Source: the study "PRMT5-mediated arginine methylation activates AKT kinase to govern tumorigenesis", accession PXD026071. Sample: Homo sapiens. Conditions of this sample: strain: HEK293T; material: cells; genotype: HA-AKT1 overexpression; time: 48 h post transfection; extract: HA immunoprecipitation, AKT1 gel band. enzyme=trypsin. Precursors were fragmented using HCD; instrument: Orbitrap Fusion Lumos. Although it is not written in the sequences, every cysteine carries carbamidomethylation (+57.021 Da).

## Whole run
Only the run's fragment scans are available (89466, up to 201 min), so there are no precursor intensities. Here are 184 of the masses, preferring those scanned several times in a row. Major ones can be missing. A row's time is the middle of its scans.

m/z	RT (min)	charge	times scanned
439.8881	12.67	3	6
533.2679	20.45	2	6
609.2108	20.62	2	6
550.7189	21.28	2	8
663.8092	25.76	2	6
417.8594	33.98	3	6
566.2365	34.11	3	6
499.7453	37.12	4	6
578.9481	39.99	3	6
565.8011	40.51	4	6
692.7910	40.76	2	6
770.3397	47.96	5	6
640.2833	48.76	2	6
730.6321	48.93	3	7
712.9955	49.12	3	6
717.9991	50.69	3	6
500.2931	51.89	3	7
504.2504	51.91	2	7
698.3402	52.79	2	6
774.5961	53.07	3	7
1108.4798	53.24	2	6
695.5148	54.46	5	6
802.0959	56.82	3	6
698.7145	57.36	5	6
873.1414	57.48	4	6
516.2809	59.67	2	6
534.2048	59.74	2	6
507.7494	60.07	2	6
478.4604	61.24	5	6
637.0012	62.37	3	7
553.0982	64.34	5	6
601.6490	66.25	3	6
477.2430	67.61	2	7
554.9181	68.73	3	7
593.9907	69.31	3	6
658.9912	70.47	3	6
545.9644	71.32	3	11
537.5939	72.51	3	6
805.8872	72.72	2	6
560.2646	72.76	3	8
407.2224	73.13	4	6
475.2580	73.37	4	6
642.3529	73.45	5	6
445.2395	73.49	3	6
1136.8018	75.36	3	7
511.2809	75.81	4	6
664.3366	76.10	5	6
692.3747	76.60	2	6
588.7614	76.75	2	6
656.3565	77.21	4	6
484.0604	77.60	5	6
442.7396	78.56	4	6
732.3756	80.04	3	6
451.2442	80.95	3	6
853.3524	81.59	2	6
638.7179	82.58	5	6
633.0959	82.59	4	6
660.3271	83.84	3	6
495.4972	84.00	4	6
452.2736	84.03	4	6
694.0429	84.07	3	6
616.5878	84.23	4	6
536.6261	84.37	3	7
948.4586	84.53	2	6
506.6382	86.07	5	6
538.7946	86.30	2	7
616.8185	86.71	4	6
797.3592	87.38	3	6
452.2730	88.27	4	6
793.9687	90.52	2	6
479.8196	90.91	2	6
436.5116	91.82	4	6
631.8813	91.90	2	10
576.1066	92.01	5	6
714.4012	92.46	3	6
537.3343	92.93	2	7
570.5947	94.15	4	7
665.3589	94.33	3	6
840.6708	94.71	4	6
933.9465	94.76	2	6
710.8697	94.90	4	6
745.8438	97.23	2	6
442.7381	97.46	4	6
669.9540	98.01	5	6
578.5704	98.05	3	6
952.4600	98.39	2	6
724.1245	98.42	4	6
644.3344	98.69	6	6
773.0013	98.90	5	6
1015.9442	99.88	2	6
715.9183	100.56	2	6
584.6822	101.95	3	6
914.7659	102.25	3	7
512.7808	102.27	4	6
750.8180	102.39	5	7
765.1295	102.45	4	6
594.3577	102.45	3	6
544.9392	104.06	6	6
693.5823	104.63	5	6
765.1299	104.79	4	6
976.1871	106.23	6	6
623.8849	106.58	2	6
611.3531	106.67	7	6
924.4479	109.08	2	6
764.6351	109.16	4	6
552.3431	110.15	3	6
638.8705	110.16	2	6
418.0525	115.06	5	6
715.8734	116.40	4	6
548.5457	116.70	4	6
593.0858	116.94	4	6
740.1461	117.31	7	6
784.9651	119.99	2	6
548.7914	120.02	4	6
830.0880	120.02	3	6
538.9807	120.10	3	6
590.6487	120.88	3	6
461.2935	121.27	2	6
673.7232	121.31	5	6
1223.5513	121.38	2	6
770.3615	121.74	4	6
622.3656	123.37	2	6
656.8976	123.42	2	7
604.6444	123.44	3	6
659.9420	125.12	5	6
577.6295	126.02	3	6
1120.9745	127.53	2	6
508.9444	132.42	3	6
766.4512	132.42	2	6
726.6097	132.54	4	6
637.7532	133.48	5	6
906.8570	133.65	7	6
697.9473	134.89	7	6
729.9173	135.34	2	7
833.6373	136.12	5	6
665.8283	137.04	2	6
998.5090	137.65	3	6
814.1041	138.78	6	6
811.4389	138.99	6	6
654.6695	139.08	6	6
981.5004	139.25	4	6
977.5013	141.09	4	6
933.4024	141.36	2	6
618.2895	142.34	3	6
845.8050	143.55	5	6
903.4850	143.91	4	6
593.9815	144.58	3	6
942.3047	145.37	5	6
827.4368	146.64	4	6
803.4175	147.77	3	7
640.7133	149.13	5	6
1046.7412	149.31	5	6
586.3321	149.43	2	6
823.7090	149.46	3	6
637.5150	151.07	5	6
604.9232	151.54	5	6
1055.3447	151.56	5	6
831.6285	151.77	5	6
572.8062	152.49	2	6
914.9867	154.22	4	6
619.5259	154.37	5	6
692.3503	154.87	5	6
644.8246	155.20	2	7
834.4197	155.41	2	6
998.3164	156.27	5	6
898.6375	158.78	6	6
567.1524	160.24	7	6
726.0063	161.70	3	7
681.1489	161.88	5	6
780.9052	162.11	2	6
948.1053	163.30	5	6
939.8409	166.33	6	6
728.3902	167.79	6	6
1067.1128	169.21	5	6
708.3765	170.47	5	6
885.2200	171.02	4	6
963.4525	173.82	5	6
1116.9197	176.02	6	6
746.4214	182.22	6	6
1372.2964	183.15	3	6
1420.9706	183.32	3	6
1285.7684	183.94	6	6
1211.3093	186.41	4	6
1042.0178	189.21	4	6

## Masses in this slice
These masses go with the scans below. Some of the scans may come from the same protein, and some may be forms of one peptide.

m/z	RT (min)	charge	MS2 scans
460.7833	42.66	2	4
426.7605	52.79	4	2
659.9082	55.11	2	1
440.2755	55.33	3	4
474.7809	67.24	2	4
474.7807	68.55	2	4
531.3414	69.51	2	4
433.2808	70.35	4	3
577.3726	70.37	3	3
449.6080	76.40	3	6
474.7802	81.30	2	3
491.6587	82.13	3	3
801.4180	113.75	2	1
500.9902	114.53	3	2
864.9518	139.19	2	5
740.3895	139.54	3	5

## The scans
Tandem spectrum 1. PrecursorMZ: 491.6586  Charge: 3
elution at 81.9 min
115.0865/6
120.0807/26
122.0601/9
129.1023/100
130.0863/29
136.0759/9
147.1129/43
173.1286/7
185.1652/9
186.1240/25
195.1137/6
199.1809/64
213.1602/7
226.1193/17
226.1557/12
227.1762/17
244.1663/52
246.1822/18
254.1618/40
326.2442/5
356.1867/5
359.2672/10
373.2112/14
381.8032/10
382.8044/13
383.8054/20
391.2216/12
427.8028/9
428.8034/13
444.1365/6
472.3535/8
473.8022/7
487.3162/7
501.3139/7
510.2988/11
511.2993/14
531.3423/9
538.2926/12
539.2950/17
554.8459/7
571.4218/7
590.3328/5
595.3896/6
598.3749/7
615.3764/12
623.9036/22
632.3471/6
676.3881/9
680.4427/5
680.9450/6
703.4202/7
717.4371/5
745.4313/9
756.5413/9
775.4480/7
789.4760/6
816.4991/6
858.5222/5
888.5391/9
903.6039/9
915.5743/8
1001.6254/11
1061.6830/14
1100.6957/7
Ions assigned: 120.0807 [imm F], 129.1023 [y(1)-H2O], 130.0863 [y(1)-NH3], 147.1129 [y(1)], 199.1809 [a(2)], 226.1557 [b(5)-H2O(2+)], 227.1762 [b(2)], 246.1822 [y(2)], 326.2442 [VIL internal], 359.2672 [y(3)], 472.3535 [y(4)], 501.3139 [b(10)(2+)], 531.3423 [y(10)(2+)], 571.4218 [y(5)], 595.3896 [y(11)(2+)], 623.9036 [y(12)(2+)], 680.4427 [y(13)(2+)], 680.9450 [y(13)(2+) M+1], 717.4371 [b(7)], 756.5413 [y(7)], 903.6039 [y(8)], 1001.6254 [b(10)], 1061.6830 [y(10)]
Rank 1: LLGKGTFGKVILVK
Est. probability: 99%
From: RAC-alpha serine/threonine-protein kinase (AKT1, P31749)

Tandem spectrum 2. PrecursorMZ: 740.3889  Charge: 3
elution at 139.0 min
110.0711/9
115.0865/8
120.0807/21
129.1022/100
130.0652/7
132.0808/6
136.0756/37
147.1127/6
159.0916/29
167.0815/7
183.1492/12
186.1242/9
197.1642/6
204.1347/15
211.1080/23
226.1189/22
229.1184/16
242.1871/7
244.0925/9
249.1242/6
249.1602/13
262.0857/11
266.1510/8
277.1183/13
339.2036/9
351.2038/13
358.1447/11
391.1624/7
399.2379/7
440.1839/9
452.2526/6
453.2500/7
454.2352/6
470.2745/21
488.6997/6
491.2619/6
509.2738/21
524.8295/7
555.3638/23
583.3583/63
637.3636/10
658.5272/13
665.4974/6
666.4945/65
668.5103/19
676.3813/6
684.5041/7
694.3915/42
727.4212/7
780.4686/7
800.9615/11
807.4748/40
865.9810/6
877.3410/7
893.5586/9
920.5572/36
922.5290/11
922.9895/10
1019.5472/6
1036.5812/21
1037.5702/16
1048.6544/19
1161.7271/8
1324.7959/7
Ions assigned: 120.0807 [imm F], 129.1022 [y(1)-H2O], 136.0756 [imm Y], 147.1127 [y(1)], 186.1242 [y(2)-H2O], 204.1347 [y(2)], 211.1080 [b(2)-H2O], 229.1184 [b(2)], 351.2038 [y(3)], 358.1447 [b(3)-H2O], 391.1624 [NEF internal], 440.1839 [FEY internal], 452.2526 [y(4)], 491.2619 [y(5)-H2O], 509.2738 [y(5)], 524.8295 [y(10)(2+)], 637.3636 [y(6)], 676.3813 [y(7)-H2O], 694.3915 [y(7)], 727.4212 [y(13)(2+)], 800.9615 [y(14)(2+)], 807.4748 [y(8)], 877.3410 [b(7)-H2O], 920.5572 [y(9)], 1048.6544 [y(10)], 1161.7271 [y(11)], 1324.7959 [y(12)]
Rank 1: [Formyl]-VTM[Oxidation]NEFEYLKLLGKGTFGK
Est. probability: 75%
Next best: VT[Formyl]M[Oxidation]NEFEYLKLLGKGTFGK (10%)
Positional isomers that this scan does not fully resolve.
From: RAC-alpha serine/threonine-protein kinase (AKT1, P31749)

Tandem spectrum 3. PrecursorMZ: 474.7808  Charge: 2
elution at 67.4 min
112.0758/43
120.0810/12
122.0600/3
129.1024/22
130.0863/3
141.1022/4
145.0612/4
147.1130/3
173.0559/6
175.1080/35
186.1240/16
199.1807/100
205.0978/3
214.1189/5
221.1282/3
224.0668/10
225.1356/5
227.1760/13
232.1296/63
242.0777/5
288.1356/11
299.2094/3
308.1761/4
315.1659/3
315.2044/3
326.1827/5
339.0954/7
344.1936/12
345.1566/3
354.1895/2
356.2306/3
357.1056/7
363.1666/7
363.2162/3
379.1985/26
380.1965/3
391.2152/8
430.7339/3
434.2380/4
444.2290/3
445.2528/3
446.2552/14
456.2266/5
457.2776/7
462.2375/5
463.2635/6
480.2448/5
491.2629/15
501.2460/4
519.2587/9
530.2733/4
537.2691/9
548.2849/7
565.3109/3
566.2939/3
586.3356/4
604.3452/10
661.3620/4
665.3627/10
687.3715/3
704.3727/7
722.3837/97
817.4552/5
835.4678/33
Ions assigned: none made
Rank 1: unassigned

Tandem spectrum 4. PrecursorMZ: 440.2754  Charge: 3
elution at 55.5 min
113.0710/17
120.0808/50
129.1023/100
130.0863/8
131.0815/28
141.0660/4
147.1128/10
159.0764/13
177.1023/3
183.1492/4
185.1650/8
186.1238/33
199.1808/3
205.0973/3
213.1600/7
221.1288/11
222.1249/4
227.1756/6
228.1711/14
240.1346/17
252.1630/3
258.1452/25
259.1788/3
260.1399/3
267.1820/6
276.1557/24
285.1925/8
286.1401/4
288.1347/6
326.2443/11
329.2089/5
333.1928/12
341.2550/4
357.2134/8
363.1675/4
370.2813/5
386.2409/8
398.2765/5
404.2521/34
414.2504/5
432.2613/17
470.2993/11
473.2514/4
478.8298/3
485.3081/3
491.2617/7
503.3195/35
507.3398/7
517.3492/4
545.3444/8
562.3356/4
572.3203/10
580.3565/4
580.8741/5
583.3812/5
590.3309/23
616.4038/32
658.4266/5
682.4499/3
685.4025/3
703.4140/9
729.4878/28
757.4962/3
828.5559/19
Ions assigned: 120.0808 [imm F], 129.1023 [y(1)-H2O], 130.0863 [y(1)-NH3], 131.0815 [a(2)], 141.0660 [b(2)-H2O], 147.1128 [y(1)], 159.0764 [b(2)], 177.1023 [FG-CO internal], 185.1650 [VI-CO internal], 186.1238 [GK internal], 199.1808 [IL-CO internal], 205.0973 [FG internal], 213.1600 [VI internal], 227.1756 [IL internal], 228.1711 [KV internal], 252.1630 [y(4)(2+)], 258.1452 [y(2)-H2O], 276.1557 [y(2)], 285.1925 [GKV internal], 288.1347 [b(3)-H2O], 326.2443 [VIL internal], 333.1928 [FGK internal], 341.2550 [KVI internal], 357.2134 [VKE internal], 363.1675 [b(4)], 386.2409 [y(3)-H2O], 398.2765 [GKVI internal], 404.2521 [y(3)], 432.2613 [FGKV internal], 470.2993 [LVKE internal], 473.2514 [b(5)-H2O], 478.8298 [y(8)(2+)], 485.3081 [y(4)-H2O], 491.2617 [b(5)], 503.3195 [y(4)], 507.3398 [y(9)(2+)], 562.3356 [a(6)], 572.3203 [b(6)-H2O], 580.8741 [y(10)(2+)], 590.3309 [b(6)], 616.4038 [y(5)], 685.4025 [b(7)-H2O], 703.4140 [b(7)], 729.4878 [y(6)], 828.5559 [y(7)]
Rank 1: GTFGKVILVKEK
Est. probability: 99%
From: RAC-alpha serine/threonine-protein kinase (AKT1, P31749)

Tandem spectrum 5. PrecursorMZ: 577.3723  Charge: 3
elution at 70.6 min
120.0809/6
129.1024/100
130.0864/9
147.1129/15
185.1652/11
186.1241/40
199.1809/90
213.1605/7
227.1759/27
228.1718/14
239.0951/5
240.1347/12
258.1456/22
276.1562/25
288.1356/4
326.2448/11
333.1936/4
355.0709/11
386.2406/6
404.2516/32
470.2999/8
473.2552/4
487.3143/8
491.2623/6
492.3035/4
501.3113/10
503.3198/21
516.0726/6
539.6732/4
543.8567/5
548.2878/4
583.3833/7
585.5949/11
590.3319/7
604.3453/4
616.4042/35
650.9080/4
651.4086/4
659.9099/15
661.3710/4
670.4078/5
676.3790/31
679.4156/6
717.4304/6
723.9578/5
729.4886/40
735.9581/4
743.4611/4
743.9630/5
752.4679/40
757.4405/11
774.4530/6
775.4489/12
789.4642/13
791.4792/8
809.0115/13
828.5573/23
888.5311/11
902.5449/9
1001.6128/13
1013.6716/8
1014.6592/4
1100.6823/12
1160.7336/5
Against scan 1, the neutral mass is about 257.14 Da heavier. Recurring here: that scan's b(2), b(7), b(10), b(10)(2+) and y(1). Shifted by that mass: that scan's y(2) to 503.3198 (y(4) here), y(3) to 616.4042 (y(5) here), y(4) to 729.4886 (y(6) here), y(5) to 828.5573 (y(7) here), y(7) to 1013.6716 (y(9) here).
Ions assigned: 120.0809 [imm F], 129.1024 [y(1)-H2O], 130.0864 [y(1)-NH3], 147.1129 [y(1)], 185.1652 [VI-CO internal], 186.1241 [GK internal], 199.1809 [a(2)], 213.1605 [VI internal], 227.1759 [b(2)], 228.1718 [KV internal], 258.1456 [y(2)-H2O], 276.1562 [y(2)], 326.2448 [VIL internal], 333.1936 [FGK internal], 386.2406 [y(3)-H2O], 404.2516 [y(3)], 470.2999 [LVKE internal], 492.3035 [b(10)-H2O(2+)], 501.3113 [b(10)(2+)], 503.3198 [y(4)], 539.6732 [y(15)(3+)], 616.4042 [y(5)], 650.9080 [y(12)-H2O(2+)], 651.4086 [y(12)-H2O(2+) M+1], 659.9099 [y(12)(2+)], 717.4304 [b(7)], 723.9578 [y(13)(2+)], 729.4886 [y(6)], 743.4611 [y(14)-H2O(2+)], 743.9630 [y(14)-H2O(2+) M+1], 752.4679 [y(14)(2+)], 774.4530 [b(8)], 809.0115 [y(15)(2+)], 828.5573 [y(7)], 902.5449 [b(9)], 1001.6128 [b(10)], 1013.6716 [y(9)], 1160.7336 [y(10)]
Rank 1: LLGKGTFGKVILVKEK
Est. probability: 99%
From: RAC-alpha serine/threonine-protein kinase (AKT1, P31749)

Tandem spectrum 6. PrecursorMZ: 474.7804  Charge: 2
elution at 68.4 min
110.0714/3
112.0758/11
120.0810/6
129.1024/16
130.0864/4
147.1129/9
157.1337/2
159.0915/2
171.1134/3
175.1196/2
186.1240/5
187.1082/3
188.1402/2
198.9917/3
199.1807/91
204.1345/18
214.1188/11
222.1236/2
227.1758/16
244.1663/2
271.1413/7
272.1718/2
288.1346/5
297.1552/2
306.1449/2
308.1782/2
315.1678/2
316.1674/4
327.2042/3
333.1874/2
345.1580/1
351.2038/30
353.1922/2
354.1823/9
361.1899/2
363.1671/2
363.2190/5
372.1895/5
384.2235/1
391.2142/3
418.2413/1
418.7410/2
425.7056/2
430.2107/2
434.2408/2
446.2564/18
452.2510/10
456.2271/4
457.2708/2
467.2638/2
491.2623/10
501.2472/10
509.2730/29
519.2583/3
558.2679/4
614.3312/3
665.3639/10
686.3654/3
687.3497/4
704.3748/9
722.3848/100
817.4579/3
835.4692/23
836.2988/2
Against scan 1, this peptide measures about 524.41 Da lighter. The peaks in common include that scan's b(2) and y(1). Shifted by that mass, divided by the ion's charge: that scan's y(11)(2+) to 333.1874 (y(6)(2+) here), y(13)(2+) to 418.2413 (y(8)(2+) here).
Ions assigned: 120.0810 [imm F], 129.1024 [y(1)-H2O], 130.0864 [y(1)-NH3], 147.1129 [y(1)], 171.1134 [LG internal], 186.1240 [y(2)-H2O], 187.1082 [y(2)-NH3], 199.1807 [a(2)], 204.1345 [y(2)], 214.1188 [GK[Formyl] internal], 227.1758 [b(2)], 271.1413 [GK[Formyl]G internal], 288.1346 [GTF-H2O internal], 297.1552 [K[Formyl]GT-H2O internal], 306.1449 [GTF internal], 315.1678 [K[Formyl]GT internal], 327.2042 [LGK[Formyl] internal], 333.1874 [y(6)(2+)], 351.2038 [y(3)], 363.1671 [GTFG internal], 372.1895 [GK[Formyl]GT internal], 384.2235 [LGK[Formyl]G internal], 418.2413 [y(8)(2+)], 434.2408 [y(4)-H2O], 452.2510 [y(4)], 491.2623 [y(5)-H2O], 509.2730 [y(5)], 665.3639 [y(6)], 704.3748 [y(7)-H2O], 722.3848 [y(7)], 817.4579 [y(8)-H2O], 835.4692 [y(8)]
Rank 1: LLGK[Formyl]GTFGK
Est. probability: 90%
From: RAC-alpha serine/threonine-protein kinase (AKT1, P31749) (or a close relative)

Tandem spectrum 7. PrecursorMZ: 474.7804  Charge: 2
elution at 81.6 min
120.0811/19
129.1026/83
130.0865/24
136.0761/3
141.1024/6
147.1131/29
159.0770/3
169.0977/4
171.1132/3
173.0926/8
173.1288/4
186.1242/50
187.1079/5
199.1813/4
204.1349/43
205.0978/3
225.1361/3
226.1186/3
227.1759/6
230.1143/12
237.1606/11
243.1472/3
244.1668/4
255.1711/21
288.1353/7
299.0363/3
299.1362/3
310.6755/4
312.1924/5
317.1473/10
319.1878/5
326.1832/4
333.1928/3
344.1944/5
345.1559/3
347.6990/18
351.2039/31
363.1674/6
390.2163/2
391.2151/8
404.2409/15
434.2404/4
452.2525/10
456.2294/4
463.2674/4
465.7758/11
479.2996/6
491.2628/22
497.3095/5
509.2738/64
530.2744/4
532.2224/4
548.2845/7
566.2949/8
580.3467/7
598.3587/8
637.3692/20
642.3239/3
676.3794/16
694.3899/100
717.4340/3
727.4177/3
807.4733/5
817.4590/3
The same precursor as scan 6, but 13 min later. A modification may sit on another residue here, which would move the fragments between the two sites. The peaks in common include that scan's y(1), y(2), y(3), y(4) and y(5).
Ions assigned: 120.0811 [imm F], 129.1026 [y(1)-H2O], 130.0865 [y(1)-NH3], 147.1131 [y(1)], 159.0770 [GT internal], 171.1132 [LG internal], 186.1242 [y(2)-H2O], 187.1079 [y(2)-NH3], 204.1349 [y(2)], 205.0978 [FG internal], 227.1759 [a(2)], 237.1606 [b(2)-H2O], 243.1472 [GKG internal], 255.1711 [b(2)], 310.6755 [y(6)-NH3(2+)], 312.1924 [b(3)], 319.1878 [y(6)(2+)], 333.1928 [y(3)-H2O], 344.1944 [GKGT internal], 347.6990 [y(7)(2+)], 351.2039 [y(3)], 363.1674 [GTFG internal], 404.2409 [y(8)(2+)], 434.2404 [y(4)-H2O], 452.2525 [y(4)], 465.7758 [p-H2O(2+)], 479.2996 [b(5)-H2O], 491.2628 [y(5)-H2O], 497.3095 [b(5)], 509.2738 [y(5)], 580.3467 [b(6)-H2O], 598.3587 [b(6)], 637.3692 [y(6)], 676.3794 [y(7)-H2O], 694.3899 [y(7)], 727.4177 [b(7)-H2O], 807.4733 [y(8)]
Rank 1: [Formyl]-LLGKGTFGK
Est. probability: 90%
From: RAC-alpha serine/threonine-protein kinase (AKT1, P31749) (or a close relative)

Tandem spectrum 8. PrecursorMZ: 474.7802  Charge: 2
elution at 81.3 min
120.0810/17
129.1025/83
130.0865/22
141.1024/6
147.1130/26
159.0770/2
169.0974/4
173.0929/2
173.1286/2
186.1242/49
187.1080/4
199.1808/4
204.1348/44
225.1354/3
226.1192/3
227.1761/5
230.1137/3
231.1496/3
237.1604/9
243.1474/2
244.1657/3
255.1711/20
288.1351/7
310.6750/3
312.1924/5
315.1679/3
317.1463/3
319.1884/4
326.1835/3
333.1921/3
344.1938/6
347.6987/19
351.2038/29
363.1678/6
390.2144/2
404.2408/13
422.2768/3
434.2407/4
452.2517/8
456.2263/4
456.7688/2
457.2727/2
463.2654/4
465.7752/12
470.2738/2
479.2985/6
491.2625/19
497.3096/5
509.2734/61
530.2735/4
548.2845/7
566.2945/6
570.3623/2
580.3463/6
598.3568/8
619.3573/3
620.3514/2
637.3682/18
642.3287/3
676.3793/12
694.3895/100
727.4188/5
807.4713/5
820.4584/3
Same precursor as scan 6, but 13 min later. A modification may sit on another residue here, which would move the fragments between the two sites. The peaks in common include scan 6's y(1), y(2), y(3), y(4) and y(5).
Ions assigned: 120.0810 [imm F], 129.1025 [y(1)-H2O], 130.0865 [y(1)-NH3], 147.1130 [y(1)], 159.0770 [GT internal], 186.1242 [y(2)-H2O], 187.1080 [y(2)-NH3], 204.1348 [y(2)], 227.1761 [a(2)], 237.1604 [b(2)-H2O], 243.1474 [GKG internal], 255.1711 [b(2)], 310.6750 [y(6)-NH3(2+)], 312.1924 [b(3)], 319.1884 [y(6)(2+)], 333.1921 [y(3)-H2O], 344.1938 [GKGT internal], 347.6987 [y(7)(2+)], 351.2038 [y(3)], 363.1678 [GTFG internal], 404.2408 [y(8)(2+)], 422.2768 [b(4)-H2O], 434.2407 [y(4)-H2O], 452.2517 [y(4)], 465.7752 [p-H2O(2+)], 479.2985 [b(5)-H2O], 491.2625 [y(5)-H2O], 497.3096 [b(5)], 509.2734 [y(5)], 570.3623 [a(6)], 580.3463 [b(6)-H2O], 598.3568 [b(6)], 619.3573 [y(6)-H2O], 637.3682 [y(6)], 676.3793 [y(7)-H2O], 694.3895 [y(7)], 727.4188 [b(7)-H2O], 807.4713 [y(8)]
Rank 1: [Formyl]-LLGKGTFGK
Est. probability: 90%
From: RAC-alpha serine/threonine-protein kinase (AKT1, P31749) (or a close relative)

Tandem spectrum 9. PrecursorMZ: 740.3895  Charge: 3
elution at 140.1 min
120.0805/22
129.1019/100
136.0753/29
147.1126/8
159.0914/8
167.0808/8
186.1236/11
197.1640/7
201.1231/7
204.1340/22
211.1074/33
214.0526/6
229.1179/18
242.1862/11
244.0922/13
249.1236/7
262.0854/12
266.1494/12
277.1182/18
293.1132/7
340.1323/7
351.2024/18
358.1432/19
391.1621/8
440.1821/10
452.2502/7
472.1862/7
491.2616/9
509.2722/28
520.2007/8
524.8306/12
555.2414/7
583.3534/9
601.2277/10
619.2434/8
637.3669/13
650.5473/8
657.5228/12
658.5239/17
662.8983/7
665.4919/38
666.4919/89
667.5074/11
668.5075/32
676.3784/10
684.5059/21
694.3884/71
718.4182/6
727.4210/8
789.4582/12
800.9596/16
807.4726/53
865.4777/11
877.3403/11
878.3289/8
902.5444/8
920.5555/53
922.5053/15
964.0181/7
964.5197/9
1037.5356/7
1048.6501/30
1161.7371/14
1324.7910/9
Relative to scan 6, the neutral mass is about 1270.60 Da heavier. The peaks in common include scan 6's y(1), y(2), y(3), y(4) and y(5).
Ions assigned: 120.0805 [imm F], 129.1019 [y(1)-H2O], 136.0753 [imm Y], 147.1126 [y(1)], 186.1236 [y(2)-H2O], 201.1231 [a(2)], 204.1340 [y(2)], 211.1074 [b(2)-H2O], 229.1179 [b(2)], 242.1862 [LK internal], 244.0922 [NE internal], 249.1236 [TF internal], 262.0854 [M[Oxidation]N internal], 277.1182 [EF internal], 293.1132 [EY internal], 351.2024 [y(3)], 358.1432 [b(3)-H2O], 391.1621 [NEF internal], 440.1821 [FEY internal], 452.2502 [y(4)], 472.1862 [b(4)-H2O], 491.2616 [y(5)-H2O], 509.2722 [y(5)], 520.2007 [NEFE internal], 524.8306 [y(10)(2+)], 555.2414 [b(5)-CH4SO], 601.2277 [b(5)-H2O], 619.2434 [b(5)], 637.3669 [y(6)], 662.8983 [y(12)(2+)], 676.3784 [y(7)-H2O], 694.3884 [y(7)], 718.4182 [y(13)-H2O(2+)], 727.4210 [y(13)(2+)], 789.4582 [y(8)-H2O], 800.9596 [y(14)(2+)], 807.4726 [y(8)], 865.4777 [y(15)(2+)], 877.3403 [b(7)-H2O], 878.3289 [b(7)-NH3], 902.5444 [y(9)-H2O], 920.5555 [y(9)], 922.5053 [y(16)(2+)], 1037.5356 [y(18)-H2O(2+)], 1048.6501 [y(10)], 1161.7371 [y(11)], 1324.7910 [y(12)]
Rank 1: [Formyl]-VTM[Oxidation]NEFEYLKLLGKGTFGK
Est. probability: 70%
Next best: VT[Formyl]M[Oxidation]NEFEYLKLLGKGTFGK (15%)
Positional isomers that this scan does not fully resolve.
From: RAC-alpha serine/threonine-protein kinase (AKT1, P31749)

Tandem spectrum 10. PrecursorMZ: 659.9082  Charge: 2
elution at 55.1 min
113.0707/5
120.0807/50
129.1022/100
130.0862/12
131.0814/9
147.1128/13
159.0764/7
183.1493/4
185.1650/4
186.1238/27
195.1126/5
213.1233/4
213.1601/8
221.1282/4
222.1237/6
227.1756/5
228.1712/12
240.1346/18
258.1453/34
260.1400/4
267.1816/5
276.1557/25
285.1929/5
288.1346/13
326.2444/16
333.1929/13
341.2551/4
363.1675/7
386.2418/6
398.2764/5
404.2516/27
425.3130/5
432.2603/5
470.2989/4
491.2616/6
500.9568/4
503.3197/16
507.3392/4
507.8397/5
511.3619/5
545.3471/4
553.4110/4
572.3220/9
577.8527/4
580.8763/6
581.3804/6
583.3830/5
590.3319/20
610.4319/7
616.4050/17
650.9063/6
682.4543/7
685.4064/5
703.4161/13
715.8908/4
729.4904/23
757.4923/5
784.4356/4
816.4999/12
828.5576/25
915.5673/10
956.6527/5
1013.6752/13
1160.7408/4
Same neutral mass as scan 4, in a different charge state and at about the same time. The peaks in common include scan 4's y(2), y(3), y(4), y(5), y(6), y(7), y(9)(2+) and y(10)(2+).
Ions assigned: 120.0807 [imm F], 129.1022 [y(1)-H2O], 130.0862 [y(1)-NH3], 131.0814 [a(2)], 147.1128 [y(1)], 159.0764 [b(2)], 185.1650 [VI-CO internal], 186.1238 [GK internal], 213.1601 [VI internal], 227.1756 [IL internal], 228.1712 [KV internal], 258.1453 [y(2)-H2O], 276.1557 [y(2)], 285.1929 [GKV internal], 288.1346 [b(3)-H2O], 326.2444 [VIL internal], 333.1929 [FGK internal], 341.2551 [KVI internal], 363.1675 [b(4)], 386.2418 [y(3)-H2O], 398.2764 [GKVI internal], 404.2516 [y(3)], 425.3130 [VILV internal], 432.2603 [FGKV internal], 470.2989 [LVKE internal], 491.2616 [b(5)], 503.3197 [y(4)], 507.3392 [y(9)(2+)], 507.8397 [y(9)(2+) M+1], 572.3220 [b(6)-H2O], 577.8527 [b(11)-H2O(2+)], 580.8763 [y(10)(2+)], 581.3804 [y(10)(2+) M+1], 590.3319 [b(6)], 616.4050 [y(5)], 650.9063 [p-H2O(2+)], 685.4064 [b(7)-H2O], 703.4161 [b(7)], 729.4904 [y(6)], 816.4999 [b(8)], 828.5576 [y(7)], 915.5673 [b(9)], 956.6527 [y(8)], 1013.6752 [y(9)], 1160.7408 [y(10)]
Rank 1: GTFGKVILVKEK
Est. probability: 99%
From: RAC-alpha serine/threonine-protein kinase (AKT1, P31749)

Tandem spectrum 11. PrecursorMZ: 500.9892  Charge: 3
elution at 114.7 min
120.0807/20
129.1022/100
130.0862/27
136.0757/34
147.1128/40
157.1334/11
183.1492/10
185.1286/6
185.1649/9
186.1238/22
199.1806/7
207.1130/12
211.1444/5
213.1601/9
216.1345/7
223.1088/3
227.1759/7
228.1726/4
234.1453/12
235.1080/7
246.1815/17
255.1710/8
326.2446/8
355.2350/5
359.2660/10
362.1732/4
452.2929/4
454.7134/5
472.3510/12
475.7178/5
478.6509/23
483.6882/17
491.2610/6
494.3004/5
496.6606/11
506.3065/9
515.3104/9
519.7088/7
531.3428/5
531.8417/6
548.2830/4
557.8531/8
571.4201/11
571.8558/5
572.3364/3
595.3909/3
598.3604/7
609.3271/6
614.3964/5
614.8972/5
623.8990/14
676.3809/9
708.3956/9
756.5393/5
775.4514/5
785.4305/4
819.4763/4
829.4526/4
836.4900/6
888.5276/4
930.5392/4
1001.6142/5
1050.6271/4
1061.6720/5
Relative to scan 1, this peptide measures about 27.99 Da heavier. Shared peaks include that scan's y(3), y(4), y(5), y(7), y(10), y(10)(2+), y(11)(2+) and y(12)(2+). Shifted by that mass, divided by the ion's charge: that scan's b(2) to 255.1710, b(10)(2+) to 515.3104.
Ions assigned: 120.0807 [imm F], 129.1022 [y(1)-H2O], 130.0862 [y(1)-NH3], 147.1128 [y(1)], 227.1759 [a(2)], 228.1726 [y(2)-H2O], 246.1815 [y(2)], 255.1710 [b(2)], 326.2446 [VIL internal], 359.2660 [y(3)], 472.3510 [y(4)], 506.3065 [b(10)-H2O(2+)], 515.3104 [b(10)(2+)], 531.3428 [y(10)(2+)], 531.8417 [y(10)(2+) M+1], 571.4201 [y(5)], 571.8558 [b(11)(2+)], 595.3909 [y(11)(2+)], 598.3604 [b(6)], 614.8972 [y(12)-H2O(2+)], 623.8990 [y(12)(2+)], 756.5393 [y(7)], 785.4305 [b(8)-NH3], 930.5392 [b(9)], 1061.6720 [y(10)]
Rank 1: [Formyl]-LLGKGTFGKVILVK
Est. probability: 85%
From: RAC-alpha serine/threonine-protein kinase (AKT1, P31749)

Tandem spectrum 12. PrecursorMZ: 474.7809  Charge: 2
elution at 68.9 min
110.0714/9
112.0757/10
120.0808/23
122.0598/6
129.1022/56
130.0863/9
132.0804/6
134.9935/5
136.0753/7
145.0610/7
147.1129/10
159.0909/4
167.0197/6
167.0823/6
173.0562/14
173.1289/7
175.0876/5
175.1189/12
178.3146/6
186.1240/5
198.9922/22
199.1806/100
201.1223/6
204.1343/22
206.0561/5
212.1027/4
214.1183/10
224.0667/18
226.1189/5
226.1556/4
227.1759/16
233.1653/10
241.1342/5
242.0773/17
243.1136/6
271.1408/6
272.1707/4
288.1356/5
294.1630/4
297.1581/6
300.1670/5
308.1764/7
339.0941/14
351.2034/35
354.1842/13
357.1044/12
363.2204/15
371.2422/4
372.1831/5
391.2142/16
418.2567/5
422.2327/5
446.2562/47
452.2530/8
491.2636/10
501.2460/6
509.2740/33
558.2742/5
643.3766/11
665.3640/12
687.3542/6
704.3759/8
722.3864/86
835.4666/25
The same precursor as scan 6. Recurring here: scan 6's y(1), y(2), y(3), y(4), y(5), y(6), y(7) and y(8).
Ions assigned: 120.0808 [imm F], 129.1022 [y(1)-H2O], 130.0863 [y(1)-NH3], 147.1129 [y(1)], 186.1240 [y(2)-H2O], 199.1806 [a(2)], 204.1343 [y(2)], 214.1183 [GK[Formyl] internal], 227.1759 [b(2)], 271.1408 [GK[Formyl]G internal], 351.2034 [y(3)], 452.2530 [y(4)], 491.2636 [y(5)-H2O], 509.2740 [y(5)], 665.3640 [y(6)], 704.3759 [y(7)-H2O], 722.3864 [y(7)], 835.4666 [y(8)]
Rank 1: LLGK[Formyl]GTFGK
Est. probability: 90%
From: RAC-alpha serine/threonine-protein kinase (AKT1, P31749) (or a close relative)

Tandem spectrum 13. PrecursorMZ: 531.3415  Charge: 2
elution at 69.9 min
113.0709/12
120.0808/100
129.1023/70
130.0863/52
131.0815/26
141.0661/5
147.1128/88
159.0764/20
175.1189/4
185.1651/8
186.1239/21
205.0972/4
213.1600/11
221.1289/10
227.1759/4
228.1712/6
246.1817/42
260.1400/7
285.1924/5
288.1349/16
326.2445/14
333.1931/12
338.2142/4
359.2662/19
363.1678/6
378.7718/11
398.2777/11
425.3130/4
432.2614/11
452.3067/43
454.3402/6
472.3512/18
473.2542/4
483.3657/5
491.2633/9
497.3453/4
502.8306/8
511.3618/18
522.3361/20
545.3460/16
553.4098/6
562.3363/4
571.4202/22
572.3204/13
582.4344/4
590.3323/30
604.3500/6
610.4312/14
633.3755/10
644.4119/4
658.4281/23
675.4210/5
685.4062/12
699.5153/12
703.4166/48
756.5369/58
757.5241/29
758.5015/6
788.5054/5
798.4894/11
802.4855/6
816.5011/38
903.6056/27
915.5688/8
Against scan 10, this peptide measures about 257.13 Da lighter. Recurring here: that scan's b(2), b(4), b(5), b(6), b(7), b(8), b(9) and y(1). Shifted by that mass: that scan's y(4) to 246.1817 (y(2) here), y(5) to 359.2662 (y(3) here), y(6) to 472.3512 (y(4) here), y(7) to 571.4202 (y(5) here), y(8) to 699.5153 (y(6) here).
Ions assigned: 120.0808 [imm F], 129.1023 [y(1)-H2O], 130.0863 [y(1)-NH3], 131.0815 [a(2)], 141.0661 [b(2)-H2O], 147.1128 [y(1)], 159.0764 [b(2)], 185.1651 [VI-CO internal], 186.1239 [GK internal], 205.0972 [FG internal], 213.1600 [VI internal], 227.1759 [IL internal], 228.1712 [y(2)-H2O], 246.1817 [y(2)], 285.1924 [GKV internal], 288.1349 [b(3)-H2O], 326.2445 [VIL internal], 333.1931 [FGK internal], 359.2662 [y(3)], 363.1678 [b(4)], 378.7718 [y(7)(2+)], 398.2777 [GKVI internal], 425.3130 [VILV internal], 432.2614 [FGKV internal], 452.3067 [y(8)(2+)], 454.3402 [y(4)-H2O], 472.3512 [y(4)], 473.2542 [b(5)-H2O], 491.2633 [b(5)], 502.8306 [y(9)(2+)], 522.3361 [p-H2O(2+)], 562.3363 [a(6)], 571.4202 [y(5)], 572.3204 [b(6)-H2O], 590.3323 [b(6)], 675.4210 [a(7)], 685.4062 [b(7)-H2O], 699.5153 [y(6)], 703.4166 [b(7)], 756.5369 [y(7)], 788.5054 [a(8)], 798.4894 [b(8)-H2O], 816.5011 [b(8)], 903.6056 [y(8)], 915.5688 [b(9)]
Rank 1: GTFGKVILVK
Est. probability: 99%
From: RAC-alpha serine/threonine-protein kinase (AKT1, P31749)

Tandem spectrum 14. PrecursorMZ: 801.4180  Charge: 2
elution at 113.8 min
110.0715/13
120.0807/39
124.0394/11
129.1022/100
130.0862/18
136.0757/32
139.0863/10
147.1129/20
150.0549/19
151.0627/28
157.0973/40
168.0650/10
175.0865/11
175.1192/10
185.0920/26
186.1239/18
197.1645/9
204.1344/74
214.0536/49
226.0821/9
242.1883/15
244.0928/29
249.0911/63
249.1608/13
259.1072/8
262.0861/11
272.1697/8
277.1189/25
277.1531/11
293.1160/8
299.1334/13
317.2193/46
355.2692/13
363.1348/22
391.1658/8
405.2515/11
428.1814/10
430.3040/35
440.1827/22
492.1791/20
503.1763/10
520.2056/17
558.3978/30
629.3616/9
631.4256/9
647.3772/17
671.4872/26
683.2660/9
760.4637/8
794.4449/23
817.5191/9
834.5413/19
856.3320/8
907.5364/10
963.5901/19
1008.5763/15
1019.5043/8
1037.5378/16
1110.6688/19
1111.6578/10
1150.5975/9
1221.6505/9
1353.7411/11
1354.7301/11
Ions assigned: 120.0807 [imm F], 129.1022 [y(1)-H2O], 130.0862 [y(1)-NH3], 136.0757 [imm Y], 147.1129 [y(1)], 185.0920 [b(2)-CH4SO], 186.1239 [y(2)-H2O], 204.1344 [y(2)], 249.0911 [b(2)], 299.1334 [b(3)-CH4SO], 317.2193 [y(3)], 355.2692 [LKL internal], 363.1348 [b(3)], 405.2515 [YLK internal], 428.1814 [b(4)-CH4SO], 430.3040 [y(4)], 440.1827 [FEY internal], 492.1791 [b(4)], 520.2056 [NEFE internal], 558.3978 [y(5)], 671.4872 [y(6)], 817.5191 [y(7)-NH3], 834.5413 [y(7)], 963.5901 [y(8)], 1110.6688 [y(9)], 1353.7411 [y(11)]
Rank 1: TM[Oxidation]NEFEYLKLLGK
Est. probability: 99%
From: RAC-alpha serine/threonine-protein kinase (AKT1, P31749)

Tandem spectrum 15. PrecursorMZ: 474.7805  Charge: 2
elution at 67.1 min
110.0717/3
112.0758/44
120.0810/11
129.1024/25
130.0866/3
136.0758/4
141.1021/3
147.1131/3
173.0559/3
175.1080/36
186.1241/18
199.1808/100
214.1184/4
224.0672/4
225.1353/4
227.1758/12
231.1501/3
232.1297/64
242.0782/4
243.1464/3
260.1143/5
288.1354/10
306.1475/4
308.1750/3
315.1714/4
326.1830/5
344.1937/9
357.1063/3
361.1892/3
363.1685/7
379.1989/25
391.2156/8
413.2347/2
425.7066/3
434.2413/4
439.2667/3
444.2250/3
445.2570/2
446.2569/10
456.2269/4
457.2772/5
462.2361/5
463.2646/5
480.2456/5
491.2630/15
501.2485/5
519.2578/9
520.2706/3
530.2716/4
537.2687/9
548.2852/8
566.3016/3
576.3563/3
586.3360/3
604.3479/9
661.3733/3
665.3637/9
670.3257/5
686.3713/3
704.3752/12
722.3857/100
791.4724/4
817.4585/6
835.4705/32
Ions assigned: none made
Rank 1: not identified

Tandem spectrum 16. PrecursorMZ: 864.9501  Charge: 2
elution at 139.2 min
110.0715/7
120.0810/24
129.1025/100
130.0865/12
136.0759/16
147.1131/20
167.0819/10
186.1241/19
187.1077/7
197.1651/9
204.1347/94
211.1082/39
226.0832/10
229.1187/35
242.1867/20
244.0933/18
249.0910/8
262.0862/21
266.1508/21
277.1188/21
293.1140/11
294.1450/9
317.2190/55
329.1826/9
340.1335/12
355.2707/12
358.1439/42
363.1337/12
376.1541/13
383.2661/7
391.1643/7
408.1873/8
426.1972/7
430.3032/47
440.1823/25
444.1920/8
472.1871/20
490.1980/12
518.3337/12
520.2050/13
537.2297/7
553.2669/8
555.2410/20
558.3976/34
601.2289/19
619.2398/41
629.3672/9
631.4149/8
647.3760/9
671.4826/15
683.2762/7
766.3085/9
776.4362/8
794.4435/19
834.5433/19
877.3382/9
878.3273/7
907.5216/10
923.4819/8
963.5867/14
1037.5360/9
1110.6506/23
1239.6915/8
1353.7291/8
Relative to scan 14, the neutral mass is about 127.06 Da heavier. The peaks in common include that scan's y(2), y(3), y(4), y(5), y(6), y(7), y(8) and y(9). Shifted by that mass: scan 14's b(2) to 376.1541 (b(3) here), b(3) to 490.1980 (b(4) here), b(4) to 619.2398 (b(5) here).
Ions assigned: 120.0810 [imm F], 129.1025 [y(1)-H2O], 130.0865 [y(1)-NH3], 136.0759 [imm Y], 147.1131 [y(1)], 186.1241 [y(2)-H2O], 187.1077 [y(2)-NH3], 204.1347 [y(2)], 211.1082 [b(2)-H2O], 226.0832 [NE-H2O internal], 229.1187 [b(2)], 242.1867 [LK internal], 244.0933 [NE internal], 249.0910 [TM[Oxidation] internal], 262.0862 [M[Oxidation]N internal], 277.1188 [EF internal], 293.1140 [EY internal], 317.2190 [y(3)], 355.2707 [LKL internal], 358.1439 [b(3)-H2O], 363.1337 [TM[Oxidation]N internal], 376.1541 [b(3)], 391.1643 [NEF internal], 426.1972 [b(4)-CH4SO], 430.3032 [y(4)], 440.1823 [FEY internal], 472.1871 [b(4)-H2O], 490.1980 [b(4)], 518.3337 [YLKL internal], 520.2050 [NEFE internal], 553.2669 [FEYL internal], 555.2410 [b(5)-CH4SO], 558.3976 [y(5)], 601.2289 [b(5)-H2O], 619.2398 [b(5)], 671.4826 [y(6)], 766.3085 [b(6)], 834.5433 [y(7)], 877.3382 [b(7)-H2O], 878.3273 [b(7)-NH3], 963.5867 [y(8)], 1110.6506 [y(9)], 1239.6915 [y(10)]
Rank 1: [Formyl]-VTM[Oxidation]NEFEYLKLLGK
Est. probability: 90%
From: RAC-alpha serine/threonine-protein kinase (AKT1, P31749)

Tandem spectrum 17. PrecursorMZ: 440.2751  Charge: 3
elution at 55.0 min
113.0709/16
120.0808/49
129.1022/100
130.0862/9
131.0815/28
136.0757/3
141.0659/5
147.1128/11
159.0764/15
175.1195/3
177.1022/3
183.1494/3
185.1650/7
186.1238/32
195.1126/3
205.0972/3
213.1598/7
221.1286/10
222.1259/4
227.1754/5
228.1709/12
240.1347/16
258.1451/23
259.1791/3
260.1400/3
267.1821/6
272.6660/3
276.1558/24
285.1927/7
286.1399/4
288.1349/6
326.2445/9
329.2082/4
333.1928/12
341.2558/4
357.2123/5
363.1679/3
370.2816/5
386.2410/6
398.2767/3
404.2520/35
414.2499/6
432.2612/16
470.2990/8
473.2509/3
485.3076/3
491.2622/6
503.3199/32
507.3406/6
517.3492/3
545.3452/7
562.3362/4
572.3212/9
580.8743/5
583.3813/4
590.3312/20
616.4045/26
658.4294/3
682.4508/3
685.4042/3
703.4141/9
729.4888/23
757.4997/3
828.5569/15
Same precursor as scan 4. Recurring here: scan 4's y(2), y(3), y(4), y(5), y(6), y(7), y(9)(2+) and y(10)(2+).
Ions assigned: 120.0808 [imm F], 129.1022 [y(1)-H2O], 130.0862 [y(1)-NH3], 131.0815 [a(2)], 141.0659 [b(2)-H2O], 147.1128 [y(1)], 159.0764 [b(2)], 177.1022 [FG-CO internal], 185.1650 [VI-CO internal], 186.1238 [GK internal], 205.0972 [FG internal], 213.1598 [VI internal], 227.1754 [IL internal], 228.1709 [KV internal], 258.1451 [y(2)-H2O], 276.1558 [y(2)], 285.1927 [GKV internal], 288.1349 [b(3)-H2O], 326.2445 [VIL internal], 333.1928 [FGK internal], 341.2558 [KVI internal], 357.2123 [VKE internal], 363.1679 [b(4)], 386.2410 [y(3)-H2O], 398.2767 [GKVI internal], 404.2520 [y(3)], 432.2612 [FGKV internal], 470.2990 [LVKE internal], 473.2509 [b(5)-H2O], 485.3076 [y(4)-H2O], 491.2622 [b(5)], 503.3199 [y(4)], 507.3406 [y(9)(2+)], 562.3362 [a(6)], 572.3212 [b(6)-H2O], 580.8743 [y(10)(2+)], 590.3312 [b(6)], 616.4045 [y(5)], 685.4042 [b(7)-H2O], 703.4141 [b(7)], 729.4888 [y(6)], 828.5569 [y(7)]
Rank 1: GTFGKVILVKEK
Est. probability: 99%
From: RAC-alpha serine/threonine-protein kinase (AKT1, P31749)

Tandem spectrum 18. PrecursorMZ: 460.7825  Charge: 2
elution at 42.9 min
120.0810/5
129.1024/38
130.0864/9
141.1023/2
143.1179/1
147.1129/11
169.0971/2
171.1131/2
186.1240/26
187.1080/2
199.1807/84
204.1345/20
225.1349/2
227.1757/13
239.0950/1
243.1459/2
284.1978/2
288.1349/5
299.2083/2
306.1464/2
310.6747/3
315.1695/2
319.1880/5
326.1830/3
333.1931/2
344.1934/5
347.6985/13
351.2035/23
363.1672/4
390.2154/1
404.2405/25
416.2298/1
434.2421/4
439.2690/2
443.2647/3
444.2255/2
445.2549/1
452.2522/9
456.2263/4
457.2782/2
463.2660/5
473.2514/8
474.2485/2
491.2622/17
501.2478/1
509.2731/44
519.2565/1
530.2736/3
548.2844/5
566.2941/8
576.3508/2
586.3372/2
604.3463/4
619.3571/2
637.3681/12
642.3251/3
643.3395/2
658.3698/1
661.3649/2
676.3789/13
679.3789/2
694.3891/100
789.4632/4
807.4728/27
Compared with scan 8, this peptide measures about 28.00 Da lighter. Shared peaks include that scan's y(4), y(5), y(6), y(6)(2+), y(7), y(7)(2+), y(8) and y(8)(2+). Moved by the same mass: scan 8's b(2) to 227.1757, b(3) to 284.1978.
Ions assigned: 120.0810 [imm F], 129.1024 [y(1)-H2O], 130.0864 [y(1)-NH3], 143.1179 [LG-CO internal], 147.1129 [y(1)], 171.1131 [LG internal], 186.1240 [y(2)-H2O], 187.1080 [y(2)-NH3], 199.1807 [a(2)], 204.1345 [y(2)], 227.1757 [b(2)], 243.1459 [GKG internal], 284.1978 [b(3)], 288.1349 [GTF-H2O internal], 299.2083 [LGK internal], 306.1464 [GTF internal], 310.6747 [y(6)-NH3(2+)], 319.1880 [y(6)(2+)], 333.1931 [y(3)-H2O], 344.1934 [GKGT internal], 347.6985 [y(7)(2+)], 351.2035 [y(3)], 363.1672 [GTFG internal], 404.2405 [y(8)(2+)], 434.2421 [y(4)-H2O], 452.2522 [y(4)], 491.2622 [y(5)-H2O], 509.2731 [y(5)], 619.3571 [y(6)-H2O], 637.3681 [y(6)], 676.3789 [y(7)-H2O], 694.3891 [y(7)], 789.4632 [y(8)-H2O], 807.4728 [y(8)]
Rank 1: LLGKGTFGK
Est. probability: 99%
From: RAC-alpha serine/threonine-protein kinase (AKT1, P31749) (or a close relative)

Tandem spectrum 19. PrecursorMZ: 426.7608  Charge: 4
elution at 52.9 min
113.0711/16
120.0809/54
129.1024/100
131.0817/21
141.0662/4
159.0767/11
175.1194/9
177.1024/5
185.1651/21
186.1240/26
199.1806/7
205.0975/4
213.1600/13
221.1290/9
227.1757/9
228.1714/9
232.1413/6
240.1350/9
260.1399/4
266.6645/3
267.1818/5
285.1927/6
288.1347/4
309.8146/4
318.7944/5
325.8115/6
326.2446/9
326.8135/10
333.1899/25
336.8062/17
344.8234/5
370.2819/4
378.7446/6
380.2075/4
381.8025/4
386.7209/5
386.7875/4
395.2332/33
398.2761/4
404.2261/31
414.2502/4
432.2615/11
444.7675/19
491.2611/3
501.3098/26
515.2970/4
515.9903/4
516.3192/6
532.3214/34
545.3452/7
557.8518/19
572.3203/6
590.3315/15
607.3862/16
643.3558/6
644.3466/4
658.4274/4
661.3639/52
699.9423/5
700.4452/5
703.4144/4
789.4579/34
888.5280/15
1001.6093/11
Against scan 4, the neutral mass is about 385.21 Da heavier. The peaks in common include scan 4's b(2), b(5), b(6) and b(7). Shifted by that mass, divided by the ion's charge: scan 4's y(1) to 532.3214 (y(5) here), y(2) to 661.3639 (y(6) here), y(3) to 789.4579 (y(7) here), y(4) to 888.5280 (y(8) here), y(4)(2+) to 444.7675 (y(8)(2+) here).
Ions assigned: 120.0809 [imm F], 131.0817 [a(2)], 141.0662 [b(2)-H2O], 159.0767 [b(2)], 175.1194 [y(1)], 177.1024 [FG-CO internal], 185.1651 [VI-CO internal], 186.1240 [GK internal], 199.1806 [IL-CO internal], 205.0975 [FG internal], 213.1600 [VI internal], 221.1290 [y(6)(3+)], 227.1757 [IL internal], 228.1714 [KV internal], 232.1413 [y(2)], 266.6645 [y(5)(2+)], 285.1927 [GKV internal], 288.1347 [b(3)-H2O], 326.2446 [VIL internal], 333.1899 [y(3)], 386.7209 [y(7)-NH3(2+)], 395.2332 [y(7)(2+)], 398.2761 [GKVI internal], 404.2261 [y(4)], 432.2615 [FGKV internal], 444.7675 [y(8)(2+)], 491.2611 [b(5)], 501.3098 [y(9)(2+)], 515.2970 [y(5)-NH3], 515.9903 [y(14)(3+)], 532.3214 [y(5)], 557.8518 [y(10)(2+)], 572.3203 [b(6)-H2O], 590.3315 [b(6)], 607.3862 [y(11)(2+)], 643.3558 [y(6)-H2O], 661.3639 [y(6)], 699.9423 [y(13)(2+)], 700.4452 [y(13)(2+) M+1], 703.4144 [b(7)], 789.4579 [y(7)], 888.5280 [y(8)], 1001.6093 [y(9)]
Rank 1: GTFGKVILVKEKATGR
Est. probability: 99%
From: RAC-alpha serine/threonine-protein kinase (AKT1, P31749)

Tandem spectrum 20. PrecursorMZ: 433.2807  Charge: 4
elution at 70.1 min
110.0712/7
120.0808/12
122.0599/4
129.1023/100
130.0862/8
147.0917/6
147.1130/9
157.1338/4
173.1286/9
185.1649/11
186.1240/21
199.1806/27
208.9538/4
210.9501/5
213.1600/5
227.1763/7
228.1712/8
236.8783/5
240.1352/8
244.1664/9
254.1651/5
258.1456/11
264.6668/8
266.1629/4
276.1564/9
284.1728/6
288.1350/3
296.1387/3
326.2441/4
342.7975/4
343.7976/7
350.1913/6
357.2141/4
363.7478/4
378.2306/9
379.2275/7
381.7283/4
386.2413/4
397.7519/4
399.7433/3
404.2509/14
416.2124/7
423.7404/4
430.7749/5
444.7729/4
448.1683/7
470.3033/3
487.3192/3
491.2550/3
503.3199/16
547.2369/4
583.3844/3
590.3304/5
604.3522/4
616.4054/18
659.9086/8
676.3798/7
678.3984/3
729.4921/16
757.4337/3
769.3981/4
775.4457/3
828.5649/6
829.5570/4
Same neutral mass as scan 5, at another charge. Shared peaks include scan 5's y(1), y(2), y(3), y(4), y(5), y(6), y(7) and y(12)(2+).
Ions assigned: 120.0808 [imm F], 129.1023 [y(1)-H2O], 130.0862 [y(1)-NH3], 147.1130 [y(1)], 199.1806 [a(2)], 227.1763 [b(2)], 258.1456 [y(2)-H2O], 276.1564 [y(2)], 326.2441 [VIL internal], 357.2141 [VKE internal], 386.2413 [y(3)-H2O], 404.2509 [y(3)], 503.3199 [y(4)], 616.4054 [y(5)], 659.9086 [y(12)(2+)], 729.4921 [y(6)], 757.4337 [b(8)-NH3], 828.5649 [y(7)]
Rank 1: LLGKGTFGKVILVKEK
Est. probability: 99%
From: RAC-alpha serine/threonine-protein kinase (AKT1, P31749)

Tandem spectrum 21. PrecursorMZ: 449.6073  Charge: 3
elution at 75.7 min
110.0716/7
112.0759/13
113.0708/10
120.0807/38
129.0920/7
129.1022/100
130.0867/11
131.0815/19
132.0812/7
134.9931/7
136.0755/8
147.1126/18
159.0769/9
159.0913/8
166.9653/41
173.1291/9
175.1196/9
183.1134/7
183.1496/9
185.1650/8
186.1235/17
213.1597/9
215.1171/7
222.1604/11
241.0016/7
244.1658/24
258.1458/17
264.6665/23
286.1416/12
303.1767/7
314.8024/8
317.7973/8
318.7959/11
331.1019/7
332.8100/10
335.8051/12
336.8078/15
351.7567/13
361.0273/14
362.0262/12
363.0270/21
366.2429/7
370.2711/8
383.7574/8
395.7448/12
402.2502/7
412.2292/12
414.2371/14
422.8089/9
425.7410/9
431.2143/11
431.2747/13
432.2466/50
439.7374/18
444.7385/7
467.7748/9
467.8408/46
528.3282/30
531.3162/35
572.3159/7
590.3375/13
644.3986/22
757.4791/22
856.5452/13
Relative to scan 4, this peptide measures about 28.00 Da heavier. Recurring here: scan 4's b(2), b(6) and y(1). Moved by the same mass: that scan's y(3) to 432.2466, y(4) to 531.3162, y(5) to 644.3986, y(6) to 757.4791, y(7) to 856.5452.
Ions assigned: 120.0807 [imm F], 129.1022 [y(1)-H2O], 130.0867 [y(1)-NH3], 131.0815 [a(2)], 147.1126 [y(1)], 159.0769 [b(2)], 258.1458 [y(2)-H2O], 414.2371 [y(3)-H2O], 432.2466 [y(3)], 531.3162 [y(4)], 572.3159 [b(6)-H2O], 590.3375 [b(6)], 644.3986 [y(5)], 757.4791 [y(6)], 856.5452 [y(7)]
Rank 1: GTFGKVILVK[Formyl]EK
Est. probability: 90%
From: RAC-alpha serine/threonine-protein kinase (AKT1, P31749)

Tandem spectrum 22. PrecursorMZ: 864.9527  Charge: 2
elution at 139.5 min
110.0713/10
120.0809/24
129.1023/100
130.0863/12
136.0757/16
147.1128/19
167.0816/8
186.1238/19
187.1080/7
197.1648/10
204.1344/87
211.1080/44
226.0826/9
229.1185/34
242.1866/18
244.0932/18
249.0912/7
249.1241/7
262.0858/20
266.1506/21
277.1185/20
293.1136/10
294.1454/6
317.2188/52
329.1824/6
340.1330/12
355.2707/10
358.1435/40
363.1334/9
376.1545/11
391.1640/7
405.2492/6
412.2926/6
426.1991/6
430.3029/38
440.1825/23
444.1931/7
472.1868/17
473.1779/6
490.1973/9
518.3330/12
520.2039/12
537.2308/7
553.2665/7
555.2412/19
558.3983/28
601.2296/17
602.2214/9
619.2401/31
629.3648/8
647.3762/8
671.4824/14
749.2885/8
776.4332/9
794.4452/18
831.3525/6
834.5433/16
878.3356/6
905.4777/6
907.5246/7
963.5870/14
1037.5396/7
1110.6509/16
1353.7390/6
The same precursor as scan 16 and at about the same time. The peaks in common include that scan's y(2), y(3), y(4), y(5), y(6), y(7), y(8) and y(9).
Ions assigned: 120.0809 [imm F], 129.1023 [y(1)-H2O], 130.0863 [y(1)-NH3], 136.0757 [imm Y], 147.1128 [y(1)], 186.1238 [y(2)-H2O], 187.1080 [y(2)-NH3], 204.1344 [y(2)], 211.1080 [b(2)-H2O], 226.0826 [NE-H2O internal], 229.1185 [b(2)], 242.1866 [LK internal], 244.0932 [NE internal], 249.0912 [TM[Oxidation] internal], 249.1241 [EF-CO internal], 262.0858 [M[Oxidation]N internal], 277.1185 [EF internal], 293.1136 [EY internal], 317.2188 [y(3)], 355.2707 [LKL internal], 358.1435 [b(3)-H2O], 363.1334 [TM[Oxidation]N internal], 376.1545 [b(3)], 391.1640 [NEF internal], 405.2492 [YLK internal], 412.2926 [y(4)-H2O], 426.1991 [b(4)-CH4SO], 430.3029 [y(4)], 440.1825 [FEY internal], 472.1868 [b(4)-H2O], 490.1973 [b(4)], 518.3330 [YLKL internal], 520.2039 [NEFE internal], 553.2665 [FEYL internal], 555.2412 [b(5)-CH4SO], 558.3983 [y(5)], 601.2296 [b(5)-H2O], 619.2401 [b(5)], 671.4824 [y(6)], 749.2885 [b(6)-NH3], 831.3525 [b(7)-CH4SO], 834.5433 [y(7)], 963.5870 [y(8)], 1110.6509 [y(9)], 1353.7390 [y(11)]
Rank 1: [Formyl]-VTM[Oxidation]NEFEYLKLLGK
Est. probability: 80%
Next best: VT[Formyl]M[Oxidation]NEFEYLKLLGK (5%)
Positional isomers that this scan does not fully resolve.
From: RAC-alpha serine/threonine-protein kinase (AKT1, P31749)

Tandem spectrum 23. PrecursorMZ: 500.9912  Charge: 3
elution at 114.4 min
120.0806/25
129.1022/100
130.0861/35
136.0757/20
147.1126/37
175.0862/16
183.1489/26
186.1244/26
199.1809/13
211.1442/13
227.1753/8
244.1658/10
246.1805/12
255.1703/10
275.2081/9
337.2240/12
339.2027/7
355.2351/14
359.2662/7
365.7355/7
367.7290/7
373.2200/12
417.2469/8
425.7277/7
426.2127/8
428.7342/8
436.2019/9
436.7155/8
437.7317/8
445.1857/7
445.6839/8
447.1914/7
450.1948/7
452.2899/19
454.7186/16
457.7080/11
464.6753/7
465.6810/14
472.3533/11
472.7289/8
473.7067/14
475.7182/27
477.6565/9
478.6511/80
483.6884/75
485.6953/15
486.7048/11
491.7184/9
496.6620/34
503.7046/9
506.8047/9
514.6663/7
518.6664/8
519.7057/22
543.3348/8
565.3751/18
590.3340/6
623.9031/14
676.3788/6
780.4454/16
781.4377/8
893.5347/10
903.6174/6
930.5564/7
The same precursor as scan 11 and at about the same time. Shared peaks include scan 11's b(2), b(9), y(1), y(2), y(3), y(4) and y(12)(2+).
Ions assigned: 120.0806 [imm F], 129.1022 [y(1)-H2O], 130.0861 [y(1)-NH3], 147.1126 [y(1)], 227.1753 [a(2)], 246.1805 [y(2)], 255.1703 [b(2)], 359.2662 [y(3)], 373.2200 [b(7)(2+)], 472.3533 [y(4)], 506.8047 [b(10)-NH3(2+)], 623.9031 [y(12)(2+)], 903.6174 [y(8)], 930.5564 [b(9)]
Rank 1: [Formyl]-LLGKGTFGKVILVK
Est. probability: 80%
From: RAC-alpha serine/threonine-protein kinase (AKT1, P31749), if the peptide is right

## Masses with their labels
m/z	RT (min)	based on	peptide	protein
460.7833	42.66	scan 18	LLGKGTFGK	AKT1 (or a close relative)
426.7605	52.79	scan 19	GTFGKVILVKEKATGR	AKT1
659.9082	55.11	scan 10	GTFGKVILVKEK	AKT1
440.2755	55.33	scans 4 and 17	GTFGKVILVKEK	AKT1
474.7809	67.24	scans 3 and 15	unknown	-
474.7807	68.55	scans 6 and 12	LLGK[Formyl]GTFGK	AKT1 (or a close relative)
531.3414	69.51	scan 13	GTFGKVILVK	AKT1
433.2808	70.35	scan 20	LLGKGTFGKVILVKEK	AKT1
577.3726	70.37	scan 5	LLGKGTFGKVILVKEK	AKT1
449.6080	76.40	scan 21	GTFGKVILVK[Formyl]EK	AKT1
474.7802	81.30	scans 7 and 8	[Formyl]-LLGKGTFGK	AKT1 (or a close relative)
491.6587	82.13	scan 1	LLGKGTFGKVILVK	AKT1
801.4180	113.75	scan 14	TM[Oxidation]NEFEYLKLLGK	AKT1
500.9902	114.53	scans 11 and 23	[Formyl]-LLGKGTFGKVILVK	AKT1
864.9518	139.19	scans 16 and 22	[Formyl]-VTM[Oxidation]NEFEYLKLLGK	AKT1
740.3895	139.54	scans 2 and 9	[Formyl]-VTM[Oxidation]NEFEYLKLLGKGTFGK (site uncertain)	AKT1

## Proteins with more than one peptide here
- Scans 1, 2, 4, 5, 6, 7, 8, 9, 10, 11, 12, 13, 14, 16, 17, 18, 19, 20, 21 and 22: 9 peptides of RAC-alpha serine/threonine-protein kinase (AKT1, P31749). These scans cover residues 145-174 of its 480 residues. 1 of the peptides could also come from a close relative. Scan 23 may belong here too.